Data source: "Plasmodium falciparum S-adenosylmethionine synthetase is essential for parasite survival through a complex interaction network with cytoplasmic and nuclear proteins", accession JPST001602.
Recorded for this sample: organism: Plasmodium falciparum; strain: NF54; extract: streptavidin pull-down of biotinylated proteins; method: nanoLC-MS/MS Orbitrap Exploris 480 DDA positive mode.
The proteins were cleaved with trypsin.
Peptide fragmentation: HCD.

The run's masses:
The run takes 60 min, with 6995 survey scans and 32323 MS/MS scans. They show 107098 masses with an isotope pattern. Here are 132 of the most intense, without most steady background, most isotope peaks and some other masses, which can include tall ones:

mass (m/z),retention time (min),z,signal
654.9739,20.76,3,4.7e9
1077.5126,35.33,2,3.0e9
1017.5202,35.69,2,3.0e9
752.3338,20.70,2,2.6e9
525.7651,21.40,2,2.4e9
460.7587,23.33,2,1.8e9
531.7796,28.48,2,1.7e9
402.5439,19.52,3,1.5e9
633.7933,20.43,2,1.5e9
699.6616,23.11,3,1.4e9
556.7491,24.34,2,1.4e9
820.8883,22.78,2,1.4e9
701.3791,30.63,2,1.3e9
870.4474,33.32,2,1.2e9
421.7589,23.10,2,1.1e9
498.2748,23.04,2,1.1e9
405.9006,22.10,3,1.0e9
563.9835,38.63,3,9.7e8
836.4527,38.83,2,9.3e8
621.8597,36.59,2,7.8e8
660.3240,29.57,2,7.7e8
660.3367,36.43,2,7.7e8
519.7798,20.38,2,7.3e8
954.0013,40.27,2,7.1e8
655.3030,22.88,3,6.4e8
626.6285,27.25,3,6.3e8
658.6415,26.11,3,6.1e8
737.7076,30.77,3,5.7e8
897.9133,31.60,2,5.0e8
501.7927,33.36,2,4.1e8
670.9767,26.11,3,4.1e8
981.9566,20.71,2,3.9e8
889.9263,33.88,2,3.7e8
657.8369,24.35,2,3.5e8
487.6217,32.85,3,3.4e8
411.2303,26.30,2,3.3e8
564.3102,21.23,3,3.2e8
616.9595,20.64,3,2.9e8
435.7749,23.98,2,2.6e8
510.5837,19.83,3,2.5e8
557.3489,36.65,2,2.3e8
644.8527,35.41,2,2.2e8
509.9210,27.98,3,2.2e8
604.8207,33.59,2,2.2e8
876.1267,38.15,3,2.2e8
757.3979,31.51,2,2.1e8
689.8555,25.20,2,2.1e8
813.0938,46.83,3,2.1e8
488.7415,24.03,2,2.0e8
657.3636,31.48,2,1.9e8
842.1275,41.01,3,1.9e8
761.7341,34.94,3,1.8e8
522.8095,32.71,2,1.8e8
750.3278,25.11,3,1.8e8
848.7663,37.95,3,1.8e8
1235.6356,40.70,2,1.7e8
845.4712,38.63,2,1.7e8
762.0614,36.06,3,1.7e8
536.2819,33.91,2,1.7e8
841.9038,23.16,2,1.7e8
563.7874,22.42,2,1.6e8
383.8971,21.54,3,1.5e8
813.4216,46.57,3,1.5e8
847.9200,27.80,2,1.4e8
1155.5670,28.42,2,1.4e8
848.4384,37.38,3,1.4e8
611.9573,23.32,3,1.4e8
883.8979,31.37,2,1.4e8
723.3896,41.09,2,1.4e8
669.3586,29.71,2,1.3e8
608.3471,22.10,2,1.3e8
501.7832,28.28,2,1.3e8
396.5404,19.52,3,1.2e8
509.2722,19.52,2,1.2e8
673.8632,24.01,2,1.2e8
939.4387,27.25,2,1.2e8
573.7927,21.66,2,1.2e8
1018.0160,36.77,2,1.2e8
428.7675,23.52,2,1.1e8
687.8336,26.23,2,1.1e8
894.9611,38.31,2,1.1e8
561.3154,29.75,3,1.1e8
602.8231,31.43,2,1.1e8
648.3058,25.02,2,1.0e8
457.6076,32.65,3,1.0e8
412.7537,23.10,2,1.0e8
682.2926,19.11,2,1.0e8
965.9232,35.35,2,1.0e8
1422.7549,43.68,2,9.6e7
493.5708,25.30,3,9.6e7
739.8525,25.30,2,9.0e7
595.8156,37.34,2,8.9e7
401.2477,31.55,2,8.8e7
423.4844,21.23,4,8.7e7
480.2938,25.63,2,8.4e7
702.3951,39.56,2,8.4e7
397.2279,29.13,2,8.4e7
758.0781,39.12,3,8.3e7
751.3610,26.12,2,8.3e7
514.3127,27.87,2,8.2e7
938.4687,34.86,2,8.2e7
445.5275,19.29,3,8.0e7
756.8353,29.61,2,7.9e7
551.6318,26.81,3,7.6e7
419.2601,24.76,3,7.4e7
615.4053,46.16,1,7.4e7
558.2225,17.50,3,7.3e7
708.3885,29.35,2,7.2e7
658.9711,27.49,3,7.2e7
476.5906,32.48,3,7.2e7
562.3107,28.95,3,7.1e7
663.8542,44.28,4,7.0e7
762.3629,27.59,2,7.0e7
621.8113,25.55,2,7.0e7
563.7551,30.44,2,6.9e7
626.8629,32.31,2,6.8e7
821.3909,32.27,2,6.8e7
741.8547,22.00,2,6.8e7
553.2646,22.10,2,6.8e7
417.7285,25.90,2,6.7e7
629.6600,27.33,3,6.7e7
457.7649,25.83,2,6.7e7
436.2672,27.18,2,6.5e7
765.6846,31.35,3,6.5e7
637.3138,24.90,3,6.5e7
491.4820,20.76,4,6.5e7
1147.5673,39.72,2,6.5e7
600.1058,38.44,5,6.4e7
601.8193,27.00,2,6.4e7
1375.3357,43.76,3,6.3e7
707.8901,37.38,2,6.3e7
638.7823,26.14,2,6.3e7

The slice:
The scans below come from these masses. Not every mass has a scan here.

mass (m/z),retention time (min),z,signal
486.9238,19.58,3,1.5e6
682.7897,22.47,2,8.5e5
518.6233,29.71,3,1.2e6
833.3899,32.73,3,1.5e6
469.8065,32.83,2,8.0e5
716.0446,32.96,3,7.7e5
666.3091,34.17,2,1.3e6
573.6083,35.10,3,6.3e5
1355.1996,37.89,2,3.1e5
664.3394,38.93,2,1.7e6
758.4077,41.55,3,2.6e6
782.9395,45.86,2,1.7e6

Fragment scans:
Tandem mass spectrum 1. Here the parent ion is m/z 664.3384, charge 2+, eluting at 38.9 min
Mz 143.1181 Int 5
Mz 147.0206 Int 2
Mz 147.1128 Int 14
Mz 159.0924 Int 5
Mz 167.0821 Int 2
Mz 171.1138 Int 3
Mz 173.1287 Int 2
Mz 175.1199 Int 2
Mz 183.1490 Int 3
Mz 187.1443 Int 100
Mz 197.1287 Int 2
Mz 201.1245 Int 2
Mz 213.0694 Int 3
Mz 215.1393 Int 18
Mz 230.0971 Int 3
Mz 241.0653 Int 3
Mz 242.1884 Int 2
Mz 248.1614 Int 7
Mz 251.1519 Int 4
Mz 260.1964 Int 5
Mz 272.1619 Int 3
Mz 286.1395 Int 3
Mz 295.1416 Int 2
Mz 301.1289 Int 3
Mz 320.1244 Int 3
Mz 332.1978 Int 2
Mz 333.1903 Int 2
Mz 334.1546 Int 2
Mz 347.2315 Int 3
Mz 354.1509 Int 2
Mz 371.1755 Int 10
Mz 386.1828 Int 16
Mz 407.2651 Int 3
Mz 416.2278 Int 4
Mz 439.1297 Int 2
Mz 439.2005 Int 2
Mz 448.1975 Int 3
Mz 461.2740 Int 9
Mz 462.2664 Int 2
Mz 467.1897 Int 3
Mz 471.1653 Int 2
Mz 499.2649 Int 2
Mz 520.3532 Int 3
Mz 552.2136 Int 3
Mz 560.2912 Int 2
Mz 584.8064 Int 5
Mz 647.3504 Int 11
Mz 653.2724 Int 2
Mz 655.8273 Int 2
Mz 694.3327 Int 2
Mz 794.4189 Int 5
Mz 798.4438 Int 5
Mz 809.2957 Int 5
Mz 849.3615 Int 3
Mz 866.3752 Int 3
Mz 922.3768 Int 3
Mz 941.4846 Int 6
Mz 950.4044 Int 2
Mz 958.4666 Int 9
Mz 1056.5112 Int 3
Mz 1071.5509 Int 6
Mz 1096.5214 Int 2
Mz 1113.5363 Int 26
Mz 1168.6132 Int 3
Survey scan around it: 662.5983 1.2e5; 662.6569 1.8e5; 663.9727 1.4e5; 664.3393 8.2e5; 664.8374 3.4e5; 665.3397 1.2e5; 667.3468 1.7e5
Assignments:
| m/z | ion |
|---|---|
| 143.1181 | internal LG-CO |
| 147.1128 | y1 |
| 159.0924 | imm W |
| 171.1138 | internal LG |
| 173.1287 | internal VT-CO |
| 187.1443 | a2 |
| 197.1287 | b2-H2O |
| 201.1245 | internal VT |
| 215.1393 | b2 |
| 248.1614 | y2 |
| 272.1619 | b3 |
| 286.1395 | internal LGD |
| 295.1416 | internal FF |
| 301.1289 | internal WN |
| 320.1244 | internal GDF |
| 334.1546 | internal FW |
| 347.2315 | y3 |
| 448.1975 | internal FWN |
| 461.2740 | y4 |
| 467.1897 | internal GDFF |
| 647.3504 | y5 |
| 655.8273 | prec-NH3^2 |
| 794.4189 | y6 |
| 941.4846 | y7 |
| 1056.5112 | y8 |
| 1096.5214 | y9-NH3 |
| 1113.5363 | y9 |
Candidate: TLGDFFWNVTK
Match confidence: very strong, 99%

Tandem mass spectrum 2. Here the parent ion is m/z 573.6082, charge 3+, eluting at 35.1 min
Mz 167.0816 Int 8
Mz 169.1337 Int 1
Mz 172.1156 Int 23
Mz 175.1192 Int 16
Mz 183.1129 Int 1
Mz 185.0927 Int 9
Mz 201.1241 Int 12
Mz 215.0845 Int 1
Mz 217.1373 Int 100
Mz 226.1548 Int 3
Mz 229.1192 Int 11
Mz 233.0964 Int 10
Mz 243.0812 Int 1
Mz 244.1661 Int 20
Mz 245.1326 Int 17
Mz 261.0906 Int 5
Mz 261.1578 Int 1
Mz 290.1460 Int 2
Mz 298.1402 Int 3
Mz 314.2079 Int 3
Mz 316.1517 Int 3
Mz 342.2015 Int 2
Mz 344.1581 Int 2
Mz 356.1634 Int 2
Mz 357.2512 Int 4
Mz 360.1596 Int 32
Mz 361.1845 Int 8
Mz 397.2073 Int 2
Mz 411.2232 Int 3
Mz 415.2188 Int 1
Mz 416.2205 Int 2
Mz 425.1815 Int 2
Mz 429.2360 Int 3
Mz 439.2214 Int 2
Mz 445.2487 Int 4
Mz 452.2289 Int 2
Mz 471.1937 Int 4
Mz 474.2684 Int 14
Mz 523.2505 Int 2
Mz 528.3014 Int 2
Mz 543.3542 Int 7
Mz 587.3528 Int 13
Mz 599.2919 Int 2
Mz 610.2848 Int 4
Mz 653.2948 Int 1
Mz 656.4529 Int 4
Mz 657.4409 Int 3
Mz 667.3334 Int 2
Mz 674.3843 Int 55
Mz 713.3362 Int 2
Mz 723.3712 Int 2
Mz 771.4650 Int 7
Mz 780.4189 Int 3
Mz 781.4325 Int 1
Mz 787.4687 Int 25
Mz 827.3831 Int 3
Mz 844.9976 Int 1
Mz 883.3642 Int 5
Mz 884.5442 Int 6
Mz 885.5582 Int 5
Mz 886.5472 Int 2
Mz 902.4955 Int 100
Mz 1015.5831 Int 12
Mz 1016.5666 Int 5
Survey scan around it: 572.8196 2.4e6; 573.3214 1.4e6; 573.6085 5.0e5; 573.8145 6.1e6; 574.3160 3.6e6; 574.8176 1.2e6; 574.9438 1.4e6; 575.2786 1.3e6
Assignments:
| m/z | ion |
|---|---|
| 233.0964 | a2 |
| 243.0812 | b2-H2O |
| 261.0906 | b2 |
| 261.1578 | y2 |
| 523.2505 | y4 |
| 610.2848 | y5 |
| 723.3712 | y6 |
| 883.3642 | b8 |
Candidate: MEAHDIADILSFDNK
Match confidence: moderate, 80%
Competing matches: something else (very weak, 20%)

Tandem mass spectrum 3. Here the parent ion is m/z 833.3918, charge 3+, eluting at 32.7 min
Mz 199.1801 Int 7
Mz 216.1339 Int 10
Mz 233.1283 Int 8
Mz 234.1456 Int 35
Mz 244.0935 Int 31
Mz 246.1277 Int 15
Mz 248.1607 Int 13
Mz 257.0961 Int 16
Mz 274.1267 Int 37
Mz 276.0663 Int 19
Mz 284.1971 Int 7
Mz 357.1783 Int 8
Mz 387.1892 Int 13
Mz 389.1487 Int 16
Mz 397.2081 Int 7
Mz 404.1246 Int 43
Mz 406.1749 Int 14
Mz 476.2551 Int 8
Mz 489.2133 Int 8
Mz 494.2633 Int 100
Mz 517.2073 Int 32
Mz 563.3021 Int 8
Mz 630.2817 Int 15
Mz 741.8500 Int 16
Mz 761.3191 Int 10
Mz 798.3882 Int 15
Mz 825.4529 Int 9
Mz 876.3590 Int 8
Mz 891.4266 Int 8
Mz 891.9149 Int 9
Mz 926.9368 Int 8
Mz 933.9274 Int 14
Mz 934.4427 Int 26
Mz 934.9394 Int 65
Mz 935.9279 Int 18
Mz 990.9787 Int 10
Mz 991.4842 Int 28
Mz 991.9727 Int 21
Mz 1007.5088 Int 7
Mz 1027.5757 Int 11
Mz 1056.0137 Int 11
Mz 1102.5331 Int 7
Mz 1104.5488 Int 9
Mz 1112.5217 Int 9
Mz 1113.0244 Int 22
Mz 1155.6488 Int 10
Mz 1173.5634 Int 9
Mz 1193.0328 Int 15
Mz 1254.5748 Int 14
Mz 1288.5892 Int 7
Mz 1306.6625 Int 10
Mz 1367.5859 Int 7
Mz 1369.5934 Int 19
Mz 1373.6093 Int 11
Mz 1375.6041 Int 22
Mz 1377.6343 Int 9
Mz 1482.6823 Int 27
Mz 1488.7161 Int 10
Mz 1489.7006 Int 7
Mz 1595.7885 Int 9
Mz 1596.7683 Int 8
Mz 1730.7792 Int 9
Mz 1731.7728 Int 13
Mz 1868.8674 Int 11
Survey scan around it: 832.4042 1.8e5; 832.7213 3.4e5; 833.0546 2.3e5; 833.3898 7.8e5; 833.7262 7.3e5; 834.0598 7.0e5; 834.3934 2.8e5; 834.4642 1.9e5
Assignments:
| m/z | ion |
|---|---|
| 216.1339 | y2-H2O |
| 234.1456 | y2 |
| 244.0935 | internal DQ |
| 246.1277 | a2 |
| 274.1267 | b2 |
| 276.0663 | internal C(cam)D |
| 357.1783 | internal DQI |
| 387.1892 | internal ISDA |
| 389.1487 | b3 |
| 397.2081 | y3 |
| 404.1246 | internal C(cam)DQ |
| 476.2551 | y4-H2O |
| 489.2133 | a4 |
| 494.2633 | y4 |
| 517.2073 | b4 |
| 630.2817 | b5 |
| 741.8500 | y12^2 |
| 798.3882 | y13^2 |
| 891.4266 | y15^2 |
| 934.9394 | y16^2 |
| 991.4842 | y17^2 |
| 1007.5088 | y8 |
| 1112.5217 | b10-NH3 |
| 1113.0244 | y19^2 |
| 1193.0328 | y20^2 |
| 1254.5748 | y10 |
| 1369.5934 | y11 |
| 1482.6823 | y12 |
| 1595.7885 | y13 |
| 1868.8674 | y16 |
Candidate: IC(cam)DQISDAILDSC(cam)LREDPYSK
Match confidence: very strong, 99%

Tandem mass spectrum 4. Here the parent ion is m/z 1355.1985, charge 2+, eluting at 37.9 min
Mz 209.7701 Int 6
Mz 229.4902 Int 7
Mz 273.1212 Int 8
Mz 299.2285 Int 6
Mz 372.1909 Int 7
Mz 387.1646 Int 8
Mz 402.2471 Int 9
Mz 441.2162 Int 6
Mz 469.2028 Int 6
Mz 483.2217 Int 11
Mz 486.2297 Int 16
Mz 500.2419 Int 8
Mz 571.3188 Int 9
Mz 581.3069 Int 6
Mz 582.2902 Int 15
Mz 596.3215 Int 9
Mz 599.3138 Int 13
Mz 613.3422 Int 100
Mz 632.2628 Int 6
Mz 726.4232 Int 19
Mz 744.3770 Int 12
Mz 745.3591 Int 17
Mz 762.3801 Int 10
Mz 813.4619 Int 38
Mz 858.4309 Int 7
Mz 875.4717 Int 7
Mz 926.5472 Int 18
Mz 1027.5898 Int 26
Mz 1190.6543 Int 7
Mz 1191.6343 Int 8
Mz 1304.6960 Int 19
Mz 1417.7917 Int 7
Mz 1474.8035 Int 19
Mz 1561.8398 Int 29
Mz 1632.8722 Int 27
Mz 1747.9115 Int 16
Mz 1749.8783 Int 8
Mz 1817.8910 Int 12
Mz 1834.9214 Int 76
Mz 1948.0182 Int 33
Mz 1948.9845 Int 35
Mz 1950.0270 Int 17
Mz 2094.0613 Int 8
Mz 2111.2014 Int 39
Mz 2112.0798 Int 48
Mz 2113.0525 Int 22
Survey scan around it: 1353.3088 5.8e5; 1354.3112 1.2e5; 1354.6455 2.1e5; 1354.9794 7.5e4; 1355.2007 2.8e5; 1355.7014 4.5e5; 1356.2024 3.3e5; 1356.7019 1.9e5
Assignments:
| m/z | ion |
|---|---|
| 273.1212 | internal NTG |
| 372.1909 | internal TGNV |
| 387.1646 | internal NTGN |
| 402.2471 | y3 |
| 483.2217 | b5-NH3 |
| 500.2419 | b5 |
| 571.3188 | a6 |
| 581.3069 | b6-H2O |
| 582.2902 | b6-NH3 |
| 596.3215 | y5-NH3 |
| 599.3138 | b6 |
| 613.3422 | y5 |
| 726.4232 | y6 |
| 744.3770 | b7-H2O |
| 745.3591 | b7-NH3 |
| 762.3801 | b7 |
| 813.4619 | y7 |
| 858.4309 | b8-NH3 |
| 875.4717 | b8 |
| 926.5472 | y8 |
| 1027.5898 | y9 |
| 1190.6543 | y10 |
| 1304.6960 | y11 |
| 1417.7917 | y12 |
| 1474.8035 | y13 |
| 1561.8398 | y14 |
| 1632.8722 | y15 |
| 1747.9115 | y16 |
| 1817.8910 | y17-NH3 |
| 1834.9214 | y17 |
| 1948.0182 | y18 |
| 2094.0613 | y19-NH3 |
Candidate: INTGNVYISDASGLNYTLSLPNNIR
Match confidence: very strong, 99%

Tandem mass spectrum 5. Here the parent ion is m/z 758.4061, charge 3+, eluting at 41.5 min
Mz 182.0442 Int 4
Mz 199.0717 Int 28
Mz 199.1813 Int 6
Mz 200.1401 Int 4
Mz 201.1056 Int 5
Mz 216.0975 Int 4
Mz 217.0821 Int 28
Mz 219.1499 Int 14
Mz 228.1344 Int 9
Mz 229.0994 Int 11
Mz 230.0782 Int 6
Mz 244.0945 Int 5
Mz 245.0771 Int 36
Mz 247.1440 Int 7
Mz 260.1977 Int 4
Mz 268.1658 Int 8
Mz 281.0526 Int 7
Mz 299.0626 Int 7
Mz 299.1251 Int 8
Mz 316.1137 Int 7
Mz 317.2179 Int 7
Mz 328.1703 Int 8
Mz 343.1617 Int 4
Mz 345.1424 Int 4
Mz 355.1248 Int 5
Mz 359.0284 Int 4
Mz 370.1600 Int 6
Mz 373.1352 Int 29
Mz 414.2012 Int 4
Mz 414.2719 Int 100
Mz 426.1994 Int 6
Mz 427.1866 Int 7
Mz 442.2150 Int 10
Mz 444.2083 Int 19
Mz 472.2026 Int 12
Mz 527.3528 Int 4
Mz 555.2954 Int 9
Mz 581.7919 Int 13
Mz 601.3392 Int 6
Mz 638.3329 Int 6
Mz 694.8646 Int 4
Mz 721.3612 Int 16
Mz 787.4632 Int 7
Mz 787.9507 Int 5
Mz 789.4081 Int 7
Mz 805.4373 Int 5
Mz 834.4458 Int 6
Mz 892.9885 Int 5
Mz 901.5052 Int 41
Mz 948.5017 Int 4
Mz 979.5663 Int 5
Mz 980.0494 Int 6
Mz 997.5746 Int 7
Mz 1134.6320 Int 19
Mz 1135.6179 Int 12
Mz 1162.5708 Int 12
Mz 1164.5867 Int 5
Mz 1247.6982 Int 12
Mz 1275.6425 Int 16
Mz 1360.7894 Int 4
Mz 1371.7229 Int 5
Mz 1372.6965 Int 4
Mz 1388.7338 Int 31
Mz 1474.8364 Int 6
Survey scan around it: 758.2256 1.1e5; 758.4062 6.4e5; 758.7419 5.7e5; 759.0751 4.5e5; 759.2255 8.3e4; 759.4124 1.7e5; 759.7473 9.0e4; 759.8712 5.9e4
Assignments:
| m/z | ion |
|---|---|
| 200.1401 | internal NL-CO |
| 201.1056 | internal PM-CO |
| 216.0975 | internal NE-CO |
| 217.0821 | a2 |
| 228.1344 | internal NL |
| 229.0994 | internal PM |
| 244.0945 | internal NE |
| 245.0771 | b2 |
| 260.1977 | y2 |
| 268.1658 | internal IPG |
| 316.1137 | b3 |
| 317.2179 | y3 |
| 328.1703 | internal VPM |
| 345.1424 | a4 |
| 355.1248 | b4-H2O |
| 373.1352 | b4 |
| 414.2719 | y4 |
| 442.2150 | internal PMVN |
| 444.2083 | a5 |
| 472.2026 | b5 |
| 527.3528 | y5 |
| 555.2954 | internal PMVNL |
| 787.4632 | y14^2 |
| 892.9885 | y16-NH3^2 |
| 901.5052 | y16^2 |
| 979.5663 | y18^2 |
| 997.5746 | y9 |
| 1134.6320 | y10 |
| 1247.6982 | y11 |
| 1360.7894 | y12 |
| 1474.8364 | y13 |
Candidate: N(deam)EAGVPMVNLLHNENIIPGIK
Match confidence: very strong, 98%

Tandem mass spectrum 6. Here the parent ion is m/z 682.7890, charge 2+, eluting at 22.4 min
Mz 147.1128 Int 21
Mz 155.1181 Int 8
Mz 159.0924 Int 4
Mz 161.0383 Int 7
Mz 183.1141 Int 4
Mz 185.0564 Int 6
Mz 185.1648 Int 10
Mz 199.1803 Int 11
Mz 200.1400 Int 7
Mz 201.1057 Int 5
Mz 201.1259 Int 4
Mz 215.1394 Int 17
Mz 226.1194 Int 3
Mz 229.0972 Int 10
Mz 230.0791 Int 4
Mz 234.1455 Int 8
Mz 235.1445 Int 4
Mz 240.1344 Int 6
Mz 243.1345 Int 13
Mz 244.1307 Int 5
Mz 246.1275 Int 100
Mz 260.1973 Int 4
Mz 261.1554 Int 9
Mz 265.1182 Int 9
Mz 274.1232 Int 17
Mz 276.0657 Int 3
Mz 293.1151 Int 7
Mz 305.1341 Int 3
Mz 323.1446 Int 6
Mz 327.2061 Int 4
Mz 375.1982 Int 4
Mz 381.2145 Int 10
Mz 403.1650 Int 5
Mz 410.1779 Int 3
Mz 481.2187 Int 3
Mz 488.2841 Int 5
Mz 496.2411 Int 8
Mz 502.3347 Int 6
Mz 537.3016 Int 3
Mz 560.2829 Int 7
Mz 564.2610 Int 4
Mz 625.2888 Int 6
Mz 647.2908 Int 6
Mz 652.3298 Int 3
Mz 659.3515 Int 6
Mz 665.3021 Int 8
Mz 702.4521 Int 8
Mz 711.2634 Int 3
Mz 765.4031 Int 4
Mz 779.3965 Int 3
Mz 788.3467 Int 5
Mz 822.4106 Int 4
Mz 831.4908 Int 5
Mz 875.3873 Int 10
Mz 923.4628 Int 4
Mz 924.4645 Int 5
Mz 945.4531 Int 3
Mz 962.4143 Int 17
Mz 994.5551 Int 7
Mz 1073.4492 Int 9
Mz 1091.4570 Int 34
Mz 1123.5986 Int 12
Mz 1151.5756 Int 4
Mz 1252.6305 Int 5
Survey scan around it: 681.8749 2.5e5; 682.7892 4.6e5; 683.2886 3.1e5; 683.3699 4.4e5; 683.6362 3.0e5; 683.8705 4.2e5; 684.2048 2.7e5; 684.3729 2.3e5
Assignments:
| m/z | ion |
|---|---|
| 147.1128 | y1 |
| 234.1455 | y2 |
| 246.1275 | a2 |
| 265.1182 | internal YE-CO |
| 274.1232 | b2 |
| 293.1151 | internal YE |
| 381.2145 | y3 |
| 403.1650 | b3 |
| 496.2411 | y4 |
| 625.2888 | y5 |
| 788.3467 | y6 |
| 875.3873 | y7 |
| 962.4143 | y8 |
| 1073.4492 | y9-H2O |
| 1091.4570 | y9 |
Candidate: C(cam)IESSYEDFSK
Match confidence: very strong, 99%
Probable co-eluting peptide: IEEYESIINKK, 2+, precursor 683.37. Ions: b2 243.1345, y4 502.3347, y6 702.4521, y7 831.4908, y8 994.5551, y9 1123.5986

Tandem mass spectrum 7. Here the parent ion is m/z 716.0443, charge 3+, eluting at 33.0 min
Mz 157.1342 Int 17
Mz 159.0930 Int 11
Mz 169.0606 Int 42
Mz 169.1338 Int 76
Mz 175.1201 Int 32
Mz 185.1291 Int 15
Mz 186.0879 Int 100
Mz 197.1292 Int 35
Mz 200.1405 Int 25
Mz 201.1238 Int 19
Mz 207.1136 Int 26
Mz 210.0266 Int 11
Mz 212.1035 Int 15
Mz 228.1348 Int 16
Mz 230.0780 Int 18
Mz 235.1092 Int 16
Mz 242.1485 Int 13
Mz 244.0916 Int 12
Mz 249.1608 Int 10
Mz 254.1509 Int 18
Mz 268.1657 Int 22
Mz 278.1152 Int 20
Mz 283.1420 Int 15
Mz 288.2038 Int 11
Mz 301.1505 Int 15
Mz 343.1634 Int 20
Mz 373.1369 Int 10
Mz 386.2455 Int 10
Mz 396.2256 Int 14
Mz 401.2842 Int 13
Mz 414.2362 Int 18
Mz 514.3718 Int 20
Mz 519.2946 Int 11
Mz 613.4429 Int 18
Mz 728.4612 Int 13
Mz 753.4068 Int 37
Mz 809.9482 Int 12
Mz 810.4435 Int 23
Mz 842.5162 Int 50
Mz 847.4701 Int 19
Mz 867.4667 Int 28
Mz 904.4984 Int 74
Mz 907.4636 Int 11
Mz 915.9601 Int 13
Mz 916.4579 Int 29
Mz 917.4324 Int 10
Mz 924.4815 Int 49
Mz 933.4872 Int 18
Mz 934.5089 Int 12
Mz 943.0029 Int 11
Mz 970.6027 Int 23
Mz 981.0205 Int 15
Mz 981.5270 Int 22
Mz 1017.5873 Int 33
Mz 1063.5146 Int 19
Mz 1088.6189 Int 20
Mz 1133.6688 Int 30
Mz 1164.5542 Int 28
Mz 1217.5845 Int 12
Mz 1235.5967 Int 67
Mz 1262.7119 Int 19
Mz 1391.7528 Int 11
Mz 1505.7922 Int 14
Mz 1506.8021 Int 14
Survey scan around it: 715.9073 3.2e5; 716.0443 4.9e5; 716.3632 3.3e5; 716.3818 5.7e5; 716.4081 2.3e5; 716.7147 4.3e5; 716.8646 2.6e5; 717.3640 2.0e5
Assignments:
| m/z | ion |
|---|---|
| 169.0606 | b2-NH3 |
| 175.1201 | y1 |
| 186.0879 | b2 |
| 288.2038 | y2 |
| 343.1634 | internal IND |
| 373.1369 | internal NEE |
| 401.2842 | y3 |
| 514.3718 | y4 |
| 613.4429 | y5 |
| 728.4612 | y6 |
| 753.4068 | y12^2 |
| 809.9482 | y13^2 |
| 842.5162 | y7 |
| 867.4667 | y14^2 |
| 915.9601 | y15-NH3^2 |
| 924.4815 | y15^2 |
| 970.6027 | y8 |
| 981.0205 | y16^2 |
| 981.5270 | y16^2 iso1 |
| 1133.6688 | y9 |
| 1262.7119 | y10 |
| 1391.7528 | y11 |
| 1505.7922 | y12 |
| 1506.8021 | y12 iso1 |
Candidate: ANINDLNEEYKNDVLLLR
Match confidence: very strong, 99%
Probable co-eluting peptide: IAGTAIGGGTLMGLAK, 2+, precursor 715.91. Ions: b2 185.1291, b3 242.1485, b5 414.2362, y5 519.2946, y9 847.4701, y10 904.4984, y12 1088.6189

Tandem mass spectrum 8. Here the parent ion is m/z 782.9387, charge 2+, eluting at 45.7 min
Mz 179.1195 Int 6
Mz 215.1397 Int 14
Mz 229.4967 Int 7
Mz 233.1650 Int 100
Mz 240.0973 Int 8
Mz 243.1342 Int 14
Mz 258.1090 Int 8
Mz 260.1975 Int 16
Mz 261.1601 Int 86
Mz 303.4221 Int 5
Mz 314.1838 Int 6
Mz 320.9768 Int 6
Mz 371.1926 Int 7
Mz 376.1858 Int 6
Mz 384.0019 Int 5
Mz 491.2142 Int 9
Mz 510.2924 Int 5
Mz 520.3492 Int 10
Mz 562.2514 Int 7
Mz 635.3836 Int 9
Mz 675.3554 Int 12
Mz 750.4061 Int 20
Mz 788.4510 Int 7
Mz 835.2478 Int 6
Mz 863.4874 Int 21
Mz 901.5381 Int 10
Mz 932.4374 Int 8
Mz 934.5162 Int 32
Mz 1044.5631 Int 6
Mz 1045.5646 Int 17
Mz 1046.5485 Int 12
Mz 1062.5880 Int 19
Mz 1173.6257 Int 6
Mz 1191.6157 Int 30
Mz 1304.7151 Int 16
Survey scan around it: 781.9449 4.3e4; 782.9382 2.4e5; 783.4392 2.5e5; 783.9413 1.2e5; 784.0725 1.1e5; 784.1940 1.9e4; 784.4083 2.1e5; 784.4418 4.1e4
Assignments:
| m/z | ion |
|---|---|
| 215.1397 | internal IE-CO |
| 233.1650 | a2 |
| 240.0973 | internal EQ-H2O |
| 243.1342 | internal IE |
| 258.1090 | internal EQ |
| 260.1975 | y2 |
| 261.1601 | b2 |
| 371.1926 | internal IEQ |
| 376.1858 | internal DFI |
| 491.2142 | internal LDDF |
| 520.3492 | y4 |
| 635.3836 | y5 |
| 750.4061 | y6 |
| 863.4874 | y7 |
| 934.5162 | y8 |
| 1044.5631 | y9-H2O |
| 1045.5646 | y9-NH3 |
| 1062.5880 | y9 |
| 1173.6257 | y10-H2O |
| 1191.6157 | y10 |
| 1304.7151 | y11 |
Candidate: IFIEQALDDFIIK
Match confidence: very strong, 99%

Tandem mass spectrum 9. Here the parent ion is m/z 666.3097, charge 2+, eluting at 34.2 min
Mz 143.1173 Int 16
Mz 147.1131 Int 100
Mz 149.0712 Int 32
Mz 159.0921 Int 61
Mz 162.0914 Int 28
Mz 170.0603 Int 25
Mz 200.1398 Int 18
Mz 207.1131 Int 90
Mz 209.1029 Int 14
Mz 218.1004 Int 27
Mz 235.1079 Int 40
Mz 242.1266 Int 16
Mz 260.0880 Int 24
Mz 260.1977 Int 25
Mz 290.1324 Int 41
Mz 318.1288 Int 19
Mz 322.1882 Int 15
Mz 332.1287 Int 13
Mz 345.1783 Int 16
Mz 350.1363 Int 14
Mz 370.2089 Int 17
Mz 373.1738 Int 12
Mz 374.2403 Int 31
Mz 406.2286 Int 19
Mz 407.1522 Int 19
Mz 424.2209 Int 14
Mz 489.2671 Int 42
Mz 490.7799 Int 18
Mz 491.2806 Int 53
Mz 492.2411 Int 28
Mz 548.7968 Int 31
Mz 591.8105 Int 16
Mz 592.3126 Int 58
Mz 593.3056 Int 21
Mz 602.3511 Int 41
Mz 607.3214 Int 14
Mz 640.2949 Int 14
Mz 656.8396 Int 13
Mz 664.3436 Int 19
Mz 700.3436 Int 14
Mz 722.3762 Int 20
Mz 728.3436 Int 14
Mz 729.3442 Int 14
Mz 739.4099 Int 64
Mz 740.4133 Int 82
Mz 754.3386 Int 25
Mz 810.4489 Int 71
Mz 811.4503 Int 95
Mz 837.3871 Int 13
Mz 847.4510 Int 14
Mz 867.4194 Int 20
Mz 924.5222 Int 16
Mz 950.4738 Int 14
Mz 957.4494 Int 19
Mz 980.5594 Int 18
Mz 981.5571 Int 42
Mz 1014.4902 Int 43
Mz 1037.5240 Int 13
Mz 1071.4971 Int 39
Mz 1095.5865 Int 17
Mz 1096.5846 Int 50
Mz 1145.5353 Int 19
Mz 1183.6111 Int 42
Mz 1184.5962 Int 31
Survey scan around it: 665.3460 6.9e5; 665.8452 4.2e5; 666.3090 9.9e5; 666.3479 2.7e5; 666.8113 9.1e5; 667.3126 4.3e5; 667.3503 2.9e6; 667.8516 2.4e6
Assignments:
| m/z | ion |
|---|---|
| 147.1131 | y1 |
| 159.0921 | imm W |
| 290.1324 | a2 |
| 318.1288 | b2 |
| 424.2209 | y3 |
| 640.2949 | y5 |
| 754.3386 | y6 |
| 867.4194 | y7 |
| 1014.4902 | y8 |
| 1145.5353 | y9 |
Candidate: WMFLNTDNYK
Match confidence: very strong, 99%

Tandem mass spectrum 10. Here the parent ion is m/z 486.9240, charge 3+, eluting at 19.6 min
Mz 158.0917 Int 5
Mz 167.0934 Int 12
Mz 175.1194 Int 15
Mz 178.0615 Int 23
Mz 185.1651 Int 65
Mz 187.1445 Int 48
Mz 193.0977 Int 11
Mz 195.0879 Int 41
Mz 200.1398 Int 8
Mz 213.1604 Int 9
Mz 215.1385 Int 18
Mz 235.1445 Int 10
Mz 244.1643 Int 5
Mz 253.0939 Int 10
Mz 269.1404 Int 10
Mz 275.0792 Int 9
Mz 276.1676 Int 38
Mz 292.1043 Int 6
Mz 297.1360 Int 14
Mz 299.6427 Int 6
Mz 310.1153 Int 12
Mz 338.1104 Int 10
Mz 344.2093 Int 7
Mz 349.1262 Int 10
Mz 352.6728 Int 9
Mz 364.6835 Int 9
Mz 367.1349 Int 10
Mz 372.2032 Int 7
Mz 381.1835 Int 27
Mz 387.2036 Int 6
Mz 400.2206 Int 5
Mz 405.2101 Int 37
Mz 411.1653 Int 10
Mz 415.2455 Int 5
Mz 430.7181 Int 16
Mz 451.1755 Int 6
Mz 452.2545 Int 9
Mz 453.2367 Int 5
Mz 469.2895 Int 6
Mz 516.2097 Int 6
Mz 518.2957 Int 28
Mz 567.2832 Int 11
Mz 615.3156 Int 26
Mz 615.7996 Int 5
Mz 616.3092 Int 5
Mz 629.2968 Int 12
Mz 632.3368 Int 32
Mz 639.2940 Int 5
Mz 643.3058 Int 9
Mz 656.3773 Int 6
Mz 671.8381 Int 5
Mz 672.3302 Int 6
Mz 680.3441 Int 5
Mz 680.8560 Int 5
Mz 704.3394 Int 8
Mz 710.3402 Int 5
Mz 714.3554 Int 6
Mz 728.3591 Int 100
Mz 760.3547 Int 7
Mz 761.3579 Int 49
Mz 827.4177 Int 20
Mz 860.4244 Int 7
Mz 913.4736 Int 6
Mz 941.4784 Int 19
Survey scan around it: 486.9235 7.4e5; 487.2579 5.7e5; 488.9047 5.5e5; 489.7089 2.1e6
Assignments:
| m/z | ion |
|---|---|
| 158.0917 | y1-NH3 |
| 175.1194 | y1 |
| 185.1651 | a2 |
| 213.1604 | b2 |
| 276.1676 | y2 |
| 364.6835 | b6^2 |
| 387.2036 | y3-H2O |
| 405.2101 | y3 |
| 516.2097 | internal RDED |
| 518.2957 | y4 |
| 615.3156 | y5-NH3 |
| 632.3368 | y5 |
| 671.8381 | y11-NH3^2 |
| 680.3441 | y11^2 |
| 728.3591 | b6 |
| 913.4736 | a8 |
| 941.4784 | b8 |
Candidate: VIRDEDVNIETR
Match confidence: very strong, 99%

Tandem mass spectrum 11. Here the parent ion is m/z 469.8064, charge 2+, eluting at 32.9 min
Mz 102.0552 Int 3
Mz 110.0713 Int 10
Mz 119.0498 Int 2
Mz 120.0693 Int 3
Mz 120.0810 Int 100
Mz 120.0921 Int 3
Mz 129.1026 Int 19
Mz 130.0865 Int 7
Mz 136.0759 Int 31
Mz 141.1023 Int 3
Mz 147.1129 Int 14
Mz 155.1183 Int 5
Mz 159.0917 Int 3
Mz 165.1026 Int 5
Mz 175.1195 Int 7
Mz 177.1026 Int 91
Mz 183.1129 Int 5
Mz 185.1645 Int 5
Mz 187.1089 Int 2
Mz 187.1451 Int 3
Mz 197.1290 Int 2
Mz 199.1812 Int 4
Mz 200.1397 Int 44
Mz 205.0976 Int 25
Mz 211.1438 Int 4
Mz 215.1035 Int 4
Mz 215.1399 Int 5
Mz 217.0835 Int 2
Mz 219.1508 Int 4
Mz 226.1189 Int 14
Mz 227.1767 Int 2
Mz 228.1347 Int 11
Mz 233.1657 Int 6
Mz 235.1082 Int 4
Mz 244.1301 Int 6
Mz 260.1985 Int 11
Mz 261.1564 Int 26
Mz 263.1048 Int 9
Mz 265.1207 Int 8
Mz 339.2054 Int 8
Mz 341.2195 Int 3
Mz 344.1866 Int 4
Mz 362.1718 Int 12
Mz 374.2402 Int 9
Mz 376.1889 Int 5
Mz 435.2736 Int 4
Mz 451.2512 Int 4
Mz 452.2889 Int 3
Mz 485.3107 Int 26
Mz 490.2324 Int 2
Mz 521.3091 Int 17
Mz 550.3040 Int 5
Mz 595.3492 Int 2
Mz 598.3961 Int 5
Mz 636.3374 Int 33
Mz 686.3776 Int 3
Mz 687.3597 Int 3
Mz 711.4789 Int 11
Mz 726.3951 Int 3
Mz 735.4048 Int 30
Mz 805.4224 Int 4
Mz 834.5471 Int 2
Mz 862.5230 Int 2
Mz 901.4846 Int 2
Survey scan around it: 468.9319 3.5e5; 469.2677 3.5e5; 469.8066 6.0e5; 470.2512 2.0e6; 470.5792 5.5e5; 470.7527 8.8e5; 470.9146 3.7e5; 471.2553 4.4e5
Assignments:
| m/z | ion |
|---|---|
| 129.1026 | y1-H2O |
| 130.0865 | y1-NH3 |
| 147.1129 | y1 |
| 200.1397 | a2 |
| 228.1347 | b2 |
| 260.1985 | y2 |
| 341.2195 | b3 |
| 485.3107 | y4 |
| 598.3961 | y5 |
| 711.4789 | y6 |
Candidate: NILLPQLK
Match confidence: moderate, 75%
Competing matches: something else (very weak, 25%)
Probable co-eluting peptide: GFVDFLNK, 2+, precursor 470.25. Ions: b2 205.0976, y2 261.1564, y3 374.2402, y4 521.3091, y5 636.3374, y6 735.4048

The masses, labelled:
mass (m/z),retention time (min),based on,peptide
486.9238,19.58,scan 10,VIRDEDVNIETR
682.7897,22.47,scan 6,C(cam)IESSYEDFSK
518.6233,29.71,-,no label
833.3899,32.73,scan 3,IC(cam)DQISDAILDSC(cam)LREDPYSK
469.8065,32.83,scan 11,NILLPQLK (uncertain)
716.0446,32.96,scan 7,ANINDLNEEYKNDVLLLR
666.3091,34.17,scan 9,WMFLNTDNYK
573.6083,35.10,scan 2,MEAHDIADILSFDNK (uncertain)
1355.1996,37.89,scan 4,INTGNVYISDASGLNYTLSLPNNIR
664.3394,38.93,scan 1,TLGDFFWNVTK
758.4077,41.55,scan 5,N(deam)EAGVPMVNLLHNENIIPGIK
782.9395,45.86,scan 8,IFIEQALDDFIIK